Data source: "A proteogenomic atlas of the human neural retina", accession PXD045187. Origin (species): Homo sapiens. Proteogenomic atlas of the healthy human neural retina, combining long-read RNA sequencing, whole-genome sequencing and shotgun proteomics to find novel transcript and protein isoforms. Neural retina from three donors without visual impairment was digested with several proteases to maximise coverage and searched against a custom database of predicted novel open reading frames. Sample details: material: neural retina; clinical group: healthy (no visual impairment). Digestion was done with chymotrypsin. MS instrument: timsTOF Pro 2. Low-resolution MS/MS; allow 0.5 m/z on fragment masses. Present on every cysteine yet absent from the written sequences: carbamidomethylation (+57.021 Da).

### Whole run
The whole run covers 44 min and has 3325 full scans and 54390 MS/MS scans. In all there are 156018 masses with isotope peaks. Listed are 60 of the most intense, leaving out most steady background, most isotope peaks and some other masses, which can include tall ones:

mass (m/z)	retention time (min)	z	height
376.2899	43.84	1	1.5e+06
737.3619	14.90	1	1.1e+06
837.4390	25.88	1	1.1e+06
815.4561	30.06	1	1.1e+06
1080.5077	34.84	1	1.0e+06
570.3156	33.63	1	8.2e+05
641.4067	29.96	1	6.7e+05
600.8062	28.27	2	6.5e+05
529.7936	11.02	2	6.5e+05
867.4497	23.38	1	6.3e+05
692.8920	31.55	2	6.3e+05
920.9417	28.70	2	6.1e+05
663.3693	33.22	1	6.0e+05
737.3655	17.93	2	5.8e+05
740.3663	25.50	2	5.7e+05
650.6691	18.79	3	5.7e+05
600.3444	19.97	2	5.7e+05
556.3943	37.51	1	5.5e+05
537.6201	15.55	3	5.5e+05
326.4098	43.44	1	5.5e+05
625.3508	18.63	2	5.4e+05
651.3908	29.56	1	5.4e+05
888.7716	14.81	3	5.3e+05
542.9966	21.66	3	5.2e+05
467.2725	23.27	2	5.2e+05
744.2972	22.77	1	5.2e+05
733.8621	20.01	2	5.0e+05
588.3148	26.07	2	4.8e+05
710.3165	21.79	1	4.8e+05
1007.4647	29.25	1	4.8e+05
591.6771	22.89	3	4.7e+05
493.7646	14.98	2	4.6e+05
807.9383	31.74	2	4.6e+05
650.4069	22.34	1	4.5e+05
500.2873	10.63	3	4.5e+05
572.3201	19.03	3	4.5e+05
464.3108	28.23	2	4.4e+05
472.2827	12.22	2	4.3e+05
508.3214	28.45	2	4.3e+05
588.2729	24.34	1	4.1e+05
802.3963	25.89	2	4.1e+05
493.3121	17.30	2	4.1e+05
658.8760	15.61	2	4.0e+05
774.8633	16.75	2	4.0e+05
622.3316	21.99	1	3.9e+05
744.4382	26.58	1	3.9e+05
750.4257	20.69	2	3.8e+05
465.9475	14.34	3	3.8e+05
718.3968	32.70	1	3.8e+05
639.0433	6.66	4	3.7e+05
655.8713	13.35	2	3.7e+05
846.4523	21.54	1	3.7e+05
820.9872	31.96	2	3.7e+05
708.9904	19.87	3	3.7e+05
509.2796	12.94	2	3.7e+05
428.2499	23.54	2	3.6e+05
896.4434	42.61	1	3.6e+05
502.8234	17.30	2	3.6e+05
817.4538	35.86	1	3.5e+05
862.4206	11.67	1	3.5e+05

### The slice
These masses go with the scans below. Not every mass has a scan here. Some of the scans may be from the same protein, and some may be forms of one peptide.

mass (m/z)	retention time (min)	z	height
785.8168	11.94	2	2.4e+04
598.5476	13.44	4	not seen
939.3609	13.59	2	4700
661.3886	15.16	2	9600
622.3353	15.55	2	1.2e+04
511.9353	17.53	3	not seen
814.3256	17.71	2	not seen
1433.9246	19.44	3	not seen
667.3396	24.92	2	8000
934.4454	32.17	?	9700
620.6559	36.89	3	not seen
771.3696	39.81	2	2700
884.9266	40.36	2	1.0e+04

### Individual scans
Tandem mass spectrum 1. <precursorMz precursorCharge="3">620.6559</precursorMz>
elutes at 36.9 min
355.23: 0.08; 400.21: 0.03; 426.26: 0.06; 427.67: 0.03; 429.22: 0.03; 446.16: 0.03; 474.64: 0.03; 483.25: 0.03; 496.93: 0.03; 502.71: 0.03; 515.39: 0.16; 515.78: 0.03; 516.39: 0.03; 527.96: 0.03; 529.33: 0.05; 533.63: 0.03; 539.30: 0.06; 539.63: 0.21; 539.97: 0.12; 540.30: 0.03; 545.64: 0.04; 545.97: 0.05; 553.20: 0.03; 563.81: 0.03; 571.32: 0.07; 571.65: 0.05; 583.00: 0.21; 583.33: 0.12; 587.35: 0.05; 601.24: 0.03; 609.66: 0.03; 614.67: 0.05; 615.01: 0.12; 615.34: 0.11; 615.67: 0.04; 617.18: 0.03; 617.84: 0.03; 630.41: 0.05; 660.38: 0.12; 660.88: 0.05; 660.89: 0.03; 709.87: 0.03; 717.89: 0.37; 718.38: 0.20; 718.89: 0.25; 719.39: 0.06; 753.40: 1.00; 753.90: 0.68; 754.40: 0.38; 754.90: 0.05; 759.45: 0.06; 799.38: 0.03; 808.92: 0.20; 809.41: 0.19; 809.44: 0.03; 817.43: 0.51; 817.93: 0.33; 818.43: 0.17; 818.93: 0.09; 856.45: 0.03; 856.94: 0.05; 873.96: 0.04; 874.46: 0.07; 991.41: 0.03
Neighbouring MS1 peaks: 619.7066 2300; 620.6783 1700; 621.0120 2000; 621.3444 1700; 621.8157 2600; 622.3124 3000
Assignments: b(3)+ = 355.23 | b(4)+ = 426.26 | y(4)+ = 515.39 | y(9)++ = 529.33 | y(15)+++ = 583.00 | precursor-H2O+++ = 615.01 | y(5)+ = 630.41 | y(11)++ or a(6)+ = 660.38 | y(12)++ = 717.89 | y(13)++ = 753.40 | y(6)+ = 759.45 | y(14)++ = 817.43
Sequence: [+42.0106]-ALQADFDRAAEDVRKL (confidence 0.99)

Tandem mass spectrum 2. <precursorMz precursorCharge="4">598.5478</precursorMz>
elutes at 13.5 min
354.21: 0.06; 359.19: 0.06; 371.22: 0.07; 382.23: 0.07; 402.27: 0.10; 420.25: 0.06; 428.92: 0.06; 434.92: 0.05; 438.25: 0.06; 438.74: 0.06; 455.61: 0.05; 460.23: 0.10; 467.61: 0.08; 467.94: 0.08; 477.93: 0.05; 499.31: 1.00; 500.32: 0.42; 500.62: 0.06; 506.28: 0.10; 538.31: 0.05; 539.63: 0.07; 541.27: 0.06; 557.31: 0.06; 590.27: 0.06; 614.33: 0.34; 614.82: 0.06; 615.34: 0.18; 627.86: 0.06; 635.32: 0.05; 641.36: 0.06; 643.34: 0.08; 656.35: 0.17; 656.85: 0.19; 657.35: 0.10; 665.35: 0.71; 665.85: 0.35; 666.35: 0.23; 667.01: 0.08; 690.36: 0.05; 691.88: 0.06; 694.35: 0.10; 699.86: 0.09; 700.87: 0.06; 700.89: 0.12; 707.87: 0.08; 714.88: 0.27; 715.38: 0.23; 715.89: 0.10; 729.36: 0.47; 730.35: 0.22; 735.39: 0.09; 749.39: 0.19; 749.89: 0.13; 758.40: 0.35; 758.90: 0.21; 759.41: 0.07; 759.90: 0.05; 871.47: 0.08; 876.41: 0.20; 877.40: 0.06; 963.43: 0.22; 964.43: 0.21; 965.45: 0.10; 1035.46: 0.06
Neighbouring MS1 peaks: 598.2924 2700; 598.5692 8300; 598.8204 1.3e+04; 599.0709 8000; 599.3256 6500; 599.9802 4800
Assignments: y(4)+ = 402.27 | y(8)++ = 438.74 | b(4)+ = 460.23 | y(5)+ = 499.31 | y(5)+ isotope = 500.32 | a(6)+ = 590.27 | y(6)+ = 614.33 | b(12)++ = 614.82 | b(13)-H2O++ = 656.35 | b(13)++ = 665.35 | b(14)++ = 714.88 | y(7)+ = 729.36 | y(7)+ isotope = 730.35 | b(15)-H2O++ or b(22)+++ = 749.39 | b(15)++ = 758.40 | y(8)+ = 876.41 | y(8)+ isotope = 877.40 | y(9)+ = 963.43
Sequence: TDKDTGKPKGEATVSFDDPPSAK (confidence 0.90)

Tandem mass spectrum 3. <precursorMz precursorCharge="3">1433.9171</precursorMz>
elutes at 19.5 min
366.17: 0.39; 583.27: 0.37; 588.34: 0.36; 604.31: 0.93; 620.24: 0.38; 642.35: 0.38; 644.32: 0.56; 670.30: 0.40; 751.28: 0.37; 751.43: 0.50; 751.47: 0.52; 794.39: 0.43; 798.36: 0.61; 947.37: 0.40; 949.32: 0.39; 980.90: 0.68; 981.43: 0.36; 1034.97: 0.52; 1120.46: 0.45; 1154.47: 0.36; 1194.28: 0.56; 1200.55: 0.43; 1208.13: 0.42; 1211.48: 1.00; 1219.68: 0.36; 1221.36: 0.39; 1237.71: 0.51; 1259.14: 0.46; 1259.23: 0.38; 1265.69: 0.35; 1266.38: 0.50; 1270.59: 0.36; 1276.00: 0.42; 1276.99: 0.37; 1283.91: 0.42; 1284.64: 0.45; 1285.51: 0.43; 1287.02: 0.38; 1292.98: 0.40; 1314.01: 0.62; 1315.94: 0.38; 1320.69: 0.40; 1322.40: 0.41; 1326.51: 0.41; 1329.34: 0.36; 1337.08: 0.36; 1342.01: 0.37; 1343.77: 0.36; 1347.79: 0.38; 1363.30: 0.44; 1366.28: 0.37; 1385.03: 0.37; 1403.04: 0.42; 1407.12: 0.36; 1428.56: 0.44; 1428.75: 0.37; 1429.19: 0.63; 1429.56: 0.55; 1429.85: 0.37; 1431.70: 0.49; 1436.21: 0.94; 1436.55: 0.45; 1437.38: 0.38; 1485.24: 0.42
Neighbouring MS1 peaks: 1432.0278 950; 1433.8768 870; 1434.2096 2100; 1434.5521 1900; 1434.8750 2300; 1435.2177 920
Assignments: b(6)+ = 670.30 | b(7)+ = 798.36 | y(8)+ = 947.37 | b(19)++ = 980.90 | b(22)++ or b(10)-H2O+ = 1154.47 | b(23)++ = 1211.48 | y(22)++ = 1284.64 | y(24)++ = 1342.01
Sequence: NNQGQQQNMESSGSQGGRAPSYDQPDYGQQDSYDQQSGY (confidence 0.90)

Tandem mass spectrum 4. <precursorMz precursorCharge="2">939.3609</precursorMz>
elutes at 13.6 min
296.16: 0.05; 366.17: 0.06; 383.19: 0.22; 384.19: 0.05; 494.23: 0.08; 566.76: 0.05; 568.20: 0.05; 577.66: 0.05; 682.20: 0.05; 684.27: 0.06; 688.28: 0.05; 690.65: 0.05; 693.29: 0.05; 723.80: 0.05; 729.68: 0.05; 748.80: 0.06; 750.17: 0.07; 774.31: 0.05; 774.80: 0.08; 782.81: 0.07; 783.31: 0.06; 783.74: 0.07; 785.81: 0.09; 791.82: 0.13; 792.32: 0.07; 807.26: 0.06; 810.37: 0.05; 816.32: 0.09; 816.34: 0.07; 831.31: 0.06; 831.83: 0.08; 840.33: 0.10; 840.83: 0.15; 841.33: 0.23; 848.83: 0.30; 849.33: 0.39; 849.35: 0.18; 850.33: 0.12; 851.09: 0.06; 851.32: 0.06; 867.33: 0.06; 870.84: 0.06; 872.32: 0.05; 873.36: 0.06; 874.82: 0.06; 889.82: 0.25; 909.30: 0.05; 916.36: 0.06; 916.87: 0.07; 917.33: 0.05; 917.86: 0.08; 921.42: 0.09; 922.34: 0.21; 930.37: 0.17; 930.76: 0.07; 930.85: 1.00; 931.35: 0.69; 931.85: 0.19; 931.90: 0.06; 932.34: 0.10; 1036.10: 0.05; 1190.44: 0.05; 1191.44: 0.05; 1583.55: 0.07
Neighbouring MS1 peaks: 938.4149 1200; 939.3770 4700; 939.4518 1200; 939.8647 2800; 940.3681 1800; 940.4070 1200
Assignments: y(2)+ = 296.16 | y(3)-NH3+ = 366.17 | y(3)+ = 383.19 | y(3)+ isotope = 384.19 | y(4)-NH3+ = 494.23 | b(6)+ = 688.28 | y(13)++ = 785.81 | b(14)++ = 791.82 | b(7)+ = 816.32 | b(15)++ = 848.83 | y(14)++ = 867.33 | b(8)+ = 873.36 | precursor-H2O++ = 930.37 | y(10)+ = 1190.44
Sequence: SGYDQHQGSYDEQSNY (confidence 0.99)

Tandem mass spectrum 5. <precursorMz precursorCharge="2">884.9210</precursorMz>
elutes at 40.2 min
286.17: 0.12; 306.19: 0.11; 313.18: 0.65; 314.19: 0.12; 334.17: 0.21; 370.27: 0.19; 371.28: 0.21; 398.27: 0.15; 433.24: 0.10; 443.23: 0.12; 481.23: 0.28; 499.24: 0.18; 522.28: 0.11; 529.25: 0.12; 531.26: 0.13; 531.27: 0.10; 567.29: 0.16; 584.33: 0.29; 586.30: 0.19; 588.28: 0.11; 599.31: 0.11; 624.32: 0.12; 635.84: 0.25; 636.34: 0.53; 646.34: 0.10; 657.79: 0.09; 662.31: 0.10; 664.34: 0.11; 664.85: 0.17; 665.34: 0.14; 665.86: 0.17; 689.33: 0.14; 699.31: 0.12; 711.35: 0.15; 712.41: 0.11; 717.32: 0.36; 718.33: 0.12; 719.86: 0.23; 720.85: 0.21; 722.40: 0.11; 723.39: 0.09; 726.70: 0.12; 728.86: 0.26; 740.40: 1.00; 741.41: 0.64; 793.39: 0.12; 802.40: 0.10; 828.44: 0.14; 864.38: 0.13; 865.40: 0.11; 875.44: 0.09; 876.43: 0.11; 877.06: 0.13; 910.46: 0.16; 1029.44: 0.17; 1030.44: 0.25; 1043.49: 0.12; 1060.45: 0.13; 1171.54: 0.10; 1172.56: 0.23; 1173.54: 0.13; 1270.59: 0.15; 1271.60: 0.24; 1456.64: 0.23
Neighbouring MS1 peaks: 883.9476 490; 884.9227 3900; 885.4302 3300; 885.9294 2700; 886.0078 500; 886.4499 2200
Assignments: y(2)+ = 313.18 | a(4)+ = 370.27 | b(4)+ = 398.27 | y(4)-H2O+ = 481.23 | y(4)+ = 499.24 | b(6)-NH3+ = 567.29 | b(6)+ = 584.33 | b(7)-NH3+ = 624.32 | b(8)-H2O+ = 722.40 | b(8)+ = 740.40 | b(10)-H2O+ = 910.46 | y(9)+ = 1029.44 | b(11)+ = 1043.49 | b(12)+ = 1171.54 | b(13)+ = 1270.59 | b(15)+ = 1456.64
Sequence: VQGLGEGVSTDQVGEFF (confidence 0.90)

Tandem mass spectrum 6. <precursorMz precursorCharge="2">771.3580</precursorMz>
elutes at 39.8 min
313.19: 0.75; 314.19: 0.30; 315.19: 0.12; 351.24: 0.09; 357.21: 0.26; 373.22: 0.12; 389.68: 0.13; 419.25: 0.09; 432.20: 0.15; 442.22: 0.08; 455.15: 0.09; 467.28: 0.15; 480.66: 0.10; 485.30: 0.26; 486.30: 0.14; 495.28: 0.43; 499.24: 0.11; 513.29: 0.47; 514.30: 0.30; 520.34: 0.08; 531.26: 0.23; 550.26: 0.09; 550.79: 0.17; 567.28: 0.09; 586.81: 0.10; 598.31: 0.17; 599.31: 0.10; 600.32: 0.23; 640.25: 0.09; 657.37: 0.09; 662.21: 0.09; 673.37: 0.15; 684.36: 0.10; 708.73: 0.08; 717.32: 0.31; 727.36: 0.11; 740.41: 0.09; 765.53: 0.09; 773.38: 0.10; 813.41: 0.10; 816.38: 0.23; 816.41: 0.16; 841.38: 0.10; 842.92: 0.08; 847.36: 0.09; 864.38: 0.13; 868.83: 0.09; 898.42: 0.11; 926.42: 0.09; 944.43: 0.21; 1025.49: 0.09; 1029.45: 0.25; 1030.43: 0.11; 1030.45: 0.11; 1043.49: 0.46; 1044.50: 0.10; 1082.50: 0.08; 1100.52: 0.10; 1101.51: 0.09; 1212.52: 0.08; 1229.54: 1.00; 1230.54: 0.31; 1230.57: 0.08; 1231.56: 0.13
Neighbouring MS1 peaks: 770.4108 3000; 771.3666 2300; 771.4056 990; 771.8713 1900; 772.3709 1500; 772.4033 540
Relative to scan 5, this peptide measures about 227.13 Da lighter. The peaks in common include scan 5's y(2)+, y(4)+ and y(9)+. Moved by the same mass: scan 5's b(6)+ to 357.21 (b(4)+ here), b(8)+ to 513.29 (b(6)+ here), b(11)+ to 816.38 (b(9)+ here), b(12)+ to 944.43 (b(10)+ here), b(13)+ to 1043.49 (b(11)+ here).
Assignments: y(2)+ = 313.19 | b(4)+ = 357.21 | y(3)+ = 442.22 | a(6)+ = 485.30 | b(6)-H2O+ = 495.28 | y(4)+ = 499.24 | b(6)+ = 513.29 | y(5)+ = 598.31 | b(7)+ = 600.32 | a(8)+ = 673.37 | b(9)+ = 816.38 | y(7)+ = 841.38 | b(10)-H2O+ = 926.42 | b(10)+ = 944.43 | b(11)-H2O+ = 1025.49 | y(9)+ = 1029.45 | y(9)+ isotope = 1030.43 | b(11)+ = 1043.49 | b(11)+ isotope = 1044.50 | b(12)-H2O+ = 1082.50 | b(12)+ = 1100.52 | b(13)-NH3+ = 1212.52 | b(13)+ = 1229.54 | b(13)+ isotope = 1230.54
Sequence: GLGEGVSTDQVGEFF (confidence 0.99)

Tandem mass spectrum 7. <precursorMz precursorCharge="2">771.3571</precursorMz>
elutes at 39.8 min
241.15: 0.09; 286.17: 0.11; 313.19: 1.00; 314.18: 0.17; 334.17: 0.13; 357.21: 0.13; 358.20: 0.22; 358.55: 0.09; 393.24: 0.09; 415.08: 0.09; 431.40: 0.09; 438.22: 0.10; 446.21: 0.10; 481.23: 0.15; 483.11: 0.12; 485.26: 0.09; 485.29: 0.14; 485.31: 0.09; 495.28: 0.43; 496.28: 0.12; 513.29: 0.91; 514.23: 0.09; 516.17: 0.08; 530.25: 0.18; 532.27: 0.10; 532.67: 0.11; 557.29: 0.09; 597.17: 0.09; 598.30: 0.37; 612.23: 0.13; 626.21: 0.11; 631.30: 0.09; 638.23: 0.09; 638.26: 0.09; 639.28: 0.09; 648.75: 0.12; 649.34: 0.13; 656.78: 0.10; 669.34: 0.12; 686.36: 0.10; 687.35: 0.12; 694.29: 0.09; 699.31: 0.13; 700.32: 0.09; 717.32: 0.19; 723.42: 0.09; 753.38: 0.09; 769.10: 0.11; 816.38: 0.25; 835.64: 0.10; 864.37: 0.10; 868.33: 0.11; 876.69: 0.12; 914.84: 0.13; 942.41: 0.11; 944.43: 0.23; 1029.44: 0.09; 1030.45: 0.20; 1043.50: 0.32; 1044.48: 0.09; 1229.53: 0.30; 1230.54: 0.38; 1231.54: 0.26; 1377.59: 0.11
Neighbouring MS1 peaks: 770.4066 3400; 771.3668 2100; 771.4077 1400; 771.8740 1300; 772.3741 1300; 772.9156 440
The same precursor as scan 6 and at about the same time. The peaks in common include that scan's b(6)+, b(9)+, b(10)+, b(11)+, b(13)+, y(2)+, y(5)+ and y(9)+.
Assignments: y(2)+ = 313.19 | b(4)+ = 357.21 | y(4)-H2O+ = 481.23 | a(6)+ = 485.29 | b(6)-H2O+ = 495.28 | b(6)-H2O+ isotope = 496.28 | b(6)+ = 513.29 | b(6)+ isotope = 514.23 | y(5)+ = 598.30 | b(9)+ = 816.38 | y(8)+ = 942.41 | b(10)+ = 944.43 | y(9)+ = 1029.44 | b(11)+ = 1043.50 | b(11)+ isotope = 1044.48 | b(13)+ = 1229.53
Sequence: GLGEGVSTDQVGEFF (confidence 0.99)

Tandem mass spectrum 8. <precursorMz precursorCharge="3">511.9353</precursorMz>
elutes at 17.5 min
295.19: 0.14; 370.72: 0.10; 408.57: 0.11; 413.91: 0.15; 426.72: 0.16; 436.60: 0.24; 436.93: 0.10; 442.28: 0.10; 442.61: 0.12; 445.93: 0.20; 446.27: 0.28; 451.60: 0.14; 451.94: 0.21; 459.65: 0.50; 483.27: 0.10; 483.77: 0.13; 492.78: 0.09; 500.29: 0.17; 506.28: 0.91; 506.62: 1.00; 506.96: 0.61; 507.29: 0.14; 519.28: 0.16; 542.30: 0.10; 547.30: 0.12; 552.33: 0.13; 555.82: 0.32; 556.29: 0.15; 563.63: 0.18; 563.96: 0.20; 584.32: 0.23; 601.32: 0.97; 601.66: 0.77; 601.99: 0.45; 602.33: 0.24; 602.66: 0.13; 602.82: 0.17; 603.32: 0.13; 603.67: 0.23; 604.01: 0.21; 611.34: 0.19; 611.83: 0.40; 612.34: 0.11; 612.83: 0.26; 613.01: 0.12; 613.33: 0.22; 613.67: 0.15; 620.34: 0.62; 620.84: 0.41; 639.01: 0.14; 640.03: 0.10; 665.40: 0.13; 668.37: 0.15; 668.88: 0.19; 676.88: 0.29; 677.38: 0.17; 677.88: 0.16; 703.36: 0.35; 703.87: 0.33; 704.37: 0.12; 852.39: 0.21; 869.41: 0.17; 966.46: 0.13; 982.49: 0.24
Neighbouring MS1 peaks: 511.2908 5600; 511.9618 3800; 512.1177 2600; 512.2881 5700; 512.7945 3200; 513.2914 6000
Assignments: y(2)+ = 295.19 | b(7)++ = 370.72 | y(8)++ = 483.77 | precursor-H2O+++ = 506.28 | y(4)+ = 552.33 | b(10)++ = 555.82 | b(11)++ = 620.34 | y(5)+ = 665.40 | b(12)++ = 676.88 | y(12)++ = 703.36 | b(8)+ = 869.41 | y(8)+ = 966.46 | b(9)+ = 982.49
Sequence: KARPDDGELKELY (confidence 0.99)

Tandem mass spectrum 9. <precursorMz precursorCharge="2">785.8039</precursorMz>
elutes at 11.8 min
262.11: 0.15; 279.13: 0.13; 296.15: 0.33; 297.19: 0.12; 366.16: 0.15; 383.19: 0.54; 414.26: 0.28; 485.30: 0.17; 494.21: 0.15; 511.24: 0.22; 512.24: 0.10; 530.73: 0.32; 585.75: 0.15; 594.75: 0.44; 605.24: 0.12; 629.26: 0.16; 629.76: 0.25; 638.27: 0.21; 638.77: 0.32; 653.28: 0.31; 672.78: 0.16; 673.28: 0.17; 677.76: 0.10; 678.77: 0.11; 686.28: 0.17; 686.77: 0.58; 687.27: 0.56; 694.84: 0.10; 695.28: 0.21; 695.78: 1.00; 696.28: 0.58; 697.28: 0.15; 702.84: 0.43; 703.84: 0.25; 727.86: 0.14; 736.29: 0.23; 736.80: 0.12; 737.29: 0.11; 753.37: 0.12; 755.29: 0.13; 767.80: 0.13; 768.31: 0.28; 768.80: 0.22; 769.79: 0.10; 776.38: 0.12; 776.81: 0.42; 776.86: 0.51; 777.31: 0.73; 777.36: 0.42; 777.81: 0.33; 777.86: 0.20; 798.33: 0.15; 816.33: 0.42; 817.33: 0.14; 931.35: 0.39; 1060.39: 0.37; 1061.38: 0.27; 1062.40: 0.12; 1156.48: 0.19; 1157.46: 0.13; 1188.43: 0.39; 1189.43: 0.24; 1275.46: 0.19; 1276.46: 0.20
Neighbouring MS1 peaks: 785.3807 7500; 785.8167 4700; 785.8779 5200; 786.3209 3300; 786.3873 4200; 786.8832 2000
Relative to scan 4, the neutral mass is about 307.11 Da lighter. The peaks in common include that scan's y(2)+ and y(3)+. Moved by the same mass, divided by the ion's charge: that scan's b(14)++ to 638.27 (b(11)++ here), b(15)++ to 695.28 (b(12)++ here).
Assignments: y(2)-NH3+ = 279.13 | y(2)+ = 296.15 | y(3)-NH3+ = 366.16 | y(3)+ = 383.19 | y(4)-NH3+ = 494.21 | y(4)+ = 511.24 | y(4)+ isotope = 512.24 | b(9)++ = 530.73 | b(10)++ = 594.75 | b(11)++ = 638.27 | b(6)+ = 653.28 | b(12)++ = 695.28 | y(6)+ = 755.29 | precursor-H2O++ = 776.86 | b(7)-H2O+ = 798.33 | b(7)+ = 816.33 | b(7)+ isotope = 817.33 | b(8)+ = 931.35 | b(9)+ = 1060.39 | b(9)+ isotope = 1061.38 | y(9)+ = 1062.40 | b(10)+ = 1188.43 | b(10)+ isotope = 1189.43 | b(11)+ = 1275.46
Sequence: DQHQGSYDEQSNY (confidence 0.99)

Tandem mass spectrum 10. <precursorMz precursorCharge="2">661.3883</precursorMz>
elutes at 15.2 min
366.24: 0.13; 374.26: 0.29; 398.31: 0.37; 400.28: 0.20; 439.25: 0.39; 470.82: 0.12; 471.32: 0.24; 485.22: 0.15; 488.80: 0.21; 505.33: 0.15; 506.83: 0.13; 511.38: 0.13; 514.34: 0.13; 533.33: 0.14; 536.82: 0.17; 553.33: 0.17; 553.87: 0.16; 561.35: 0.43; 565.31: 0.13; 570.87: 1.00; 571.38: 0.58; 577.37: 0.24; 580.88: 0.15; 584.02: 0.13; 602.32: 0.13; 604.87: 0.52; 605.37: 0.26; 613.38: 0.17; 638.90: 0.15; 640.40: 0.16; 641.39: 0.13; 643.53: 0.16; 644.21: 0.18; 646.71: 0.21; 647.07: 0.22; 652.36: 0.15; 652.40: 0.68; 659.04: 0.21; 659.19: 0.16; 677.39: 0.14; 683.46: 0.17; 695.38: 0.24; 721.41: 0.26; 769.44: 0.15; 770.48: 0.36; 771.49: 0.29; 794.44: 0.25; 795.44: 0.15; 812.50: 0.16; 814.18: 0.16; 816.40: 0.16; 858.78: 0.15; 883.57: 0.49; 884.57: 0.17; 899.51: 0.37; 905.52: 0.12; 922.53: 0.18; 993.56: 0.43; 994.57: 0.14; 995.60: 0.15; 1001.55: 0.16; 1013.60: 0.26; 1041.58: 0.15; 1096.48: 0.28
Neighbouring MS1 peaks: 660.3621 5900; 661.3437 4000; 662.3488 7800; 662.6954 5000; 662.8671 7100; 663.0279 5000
Assignments: b(4)+ = 400.28 | y(3)+ = 439.25 | y(9)++ = 561.35 | b(10)++ = 570.87 | y(10)++ = 604.87 | b(6)-NH3+ = 640.40 | precursor-H2O++ = 652.40 | b(7)+ = 770.48 | y(6)+ = 794.44 | y(6)+ isotope = 795.44 | b(8)+ = 883.57 | b(8)+ isotope = 884.57 | y(7)-NH3+ = 905.52 | y(7)+ = 922.53 | y(8)+ = 993.56 | b(9)-NH3+ = 995.60
Sequence: ISKAKELIEKY (confidence 0.99)

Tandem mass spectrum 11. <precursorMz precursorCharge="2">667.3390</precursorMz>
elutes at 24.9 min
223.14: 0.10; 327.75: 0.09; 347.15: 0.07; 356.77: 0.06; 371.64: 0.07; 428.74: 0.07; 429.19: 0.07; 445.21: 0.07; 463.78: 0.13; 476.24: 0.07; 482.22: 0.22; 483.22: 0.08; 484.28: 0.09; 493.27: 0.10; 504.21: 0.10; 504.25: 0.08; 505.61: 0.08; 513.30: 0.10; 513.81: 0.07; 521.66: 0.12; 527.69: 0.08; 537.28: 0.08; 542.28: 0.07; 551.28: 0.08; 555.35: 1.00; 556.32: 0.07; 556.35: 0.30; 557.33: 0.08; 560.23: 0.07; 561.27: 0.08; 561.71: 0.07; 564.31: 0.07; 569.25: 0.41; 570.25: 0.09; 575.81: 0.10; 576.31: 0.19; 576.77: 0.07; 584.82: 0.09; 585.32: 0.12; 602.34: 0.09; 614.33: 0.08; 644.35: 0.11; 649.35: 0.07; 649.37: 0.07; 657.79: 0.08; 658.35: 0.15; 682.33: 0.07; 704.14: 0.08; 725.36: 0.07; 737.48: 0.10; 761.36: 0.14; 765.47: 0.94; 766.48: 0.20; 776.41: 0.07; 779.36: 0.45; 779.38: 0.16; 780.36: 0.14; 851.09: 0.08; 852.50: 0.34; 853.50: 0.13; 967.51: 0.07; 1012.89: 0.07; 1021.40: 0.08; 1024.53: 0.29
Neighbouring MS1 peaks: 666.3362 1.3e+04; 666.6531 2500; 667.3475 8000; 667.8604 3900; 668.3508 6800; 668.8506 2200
Assignments: nothing assigned
Sequence: none found

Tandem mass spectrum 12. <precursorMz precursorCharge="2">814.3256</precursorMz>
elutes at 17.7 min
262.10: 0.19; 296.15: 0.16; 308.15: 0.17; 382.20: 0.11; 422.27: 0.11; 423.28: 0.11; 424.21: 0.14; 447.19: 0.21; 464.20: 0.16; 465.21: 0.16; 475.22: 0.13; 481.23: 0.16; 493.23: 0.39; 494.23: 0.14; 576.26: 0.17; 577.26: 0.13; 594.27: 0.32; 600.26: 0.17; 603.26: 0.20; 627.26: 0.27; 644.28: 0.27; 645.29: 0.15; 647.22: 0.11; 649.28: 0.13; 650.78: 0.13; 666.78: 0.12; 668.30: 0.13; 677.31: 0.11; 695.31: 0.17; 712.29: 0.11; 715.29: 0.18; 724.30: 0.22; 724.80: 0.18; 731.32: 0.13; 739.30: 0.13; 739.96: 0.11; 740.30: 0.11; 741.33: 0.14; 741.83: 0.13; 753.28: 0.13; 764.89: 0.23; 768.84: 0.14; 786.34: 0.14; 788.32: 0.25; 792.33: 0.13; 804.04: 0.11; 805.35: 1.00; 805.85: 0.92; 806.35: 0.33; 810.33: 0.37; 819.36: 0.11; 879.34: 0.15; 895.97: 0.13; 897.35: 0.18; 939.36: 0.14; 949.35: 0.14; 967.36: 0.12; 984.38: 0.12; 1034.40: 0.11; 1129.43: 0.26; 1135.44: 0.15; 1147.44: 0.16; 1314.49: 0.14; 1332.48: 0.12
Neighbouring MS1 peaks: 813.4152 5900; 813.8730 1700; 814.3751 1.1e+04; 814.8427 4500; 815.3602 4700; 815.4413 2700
Assignments: y(2)+ = 296.15 | b(3)+ = 308.15 | y(3)+ = 424.21 | y(4)-NH3+ = 464.20 | b(5)-H2O+ = 475.22 | y(4)+ = 481.23 | b(5)+ = 493.23 | b(5)+ isotope = 494.23 | b(6)-H2O+ = 576.26 | b(6)+ = 594.27 | y(5)-NH3+ = 627.26 | y(5)+ = 644.28 | y(5)+ isotope = 645.29 | b(7)-H2O+ = 677.31 | b(7)+ = 695.31 | y(6)+ = 731.32 | b(8)-H2O+ = 792.33 | precursor-H2O++ = 805.35 | b(8)+ = 810.33 | b(9)-H2O+ = 879.34 | b(9)+ = 897.35 | b(10)-NH3+ = 967.36 | b(10)+ = 984.38 | y(9)+ = 1034.40 | b(11)-H2O+ = 1129.43 | y(10)+ = 1135.44 | b(11)+ = 1147.44 | b(13)-H2O+ = 1314.49 | b(13)+ = 1332.48
Sequence: SGYGQTTDSSYGQNY (confidence 0.99)

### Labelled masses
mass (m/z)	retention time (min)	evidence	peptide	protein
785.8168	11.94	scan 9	DQHQGSYDEQSNY	TAF15
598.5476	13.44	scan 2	TDKDTGKPKGEATVSFDDPPSAK	TAF15
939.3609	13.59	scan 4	SGYDQHQGSYDEQSNY	TAF15
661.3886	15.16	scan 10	ISKAKELIEKY	ACBD7
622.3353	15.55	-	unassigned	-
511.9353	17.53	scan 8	KARPDDGELKELY	ACBD7
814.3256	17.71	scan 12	SGYGQTTDSSYGQNY	TAF15
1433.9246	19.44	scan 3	NNQGQQQNMESSGSQGGRAPSYDQPDYGQQDSYDQQSGY	TAF15
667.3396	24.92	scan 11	unassigned	-
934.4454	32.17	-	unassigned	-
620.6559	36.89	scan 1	[+42.0106]-ALQADFDRAAEDVRKL	ACBD7
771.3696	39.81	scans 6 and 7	GLGEGVSTDQVGEFF	TAF15
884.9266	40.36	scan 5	VQGLGEGVSTDQVGEFF	TAF15

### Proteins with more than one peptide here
- Scans 1, 8 and 10: 3 peptides of Acyl-CoA-binding domain-containing protein 7 (ACBD7, Q8N6N7). These scans cover residues 2-30 and 76-86 of its 88 residues.
- Scans 2, 3, 4, 5, 6, 7, 9 and 12: 7 peptides of TATA-binding protein-associated factor 2N (TAF15, Q92804). These scans cover residues 36-50, 84-135, 238-254 and 275-297 of its 592 residues.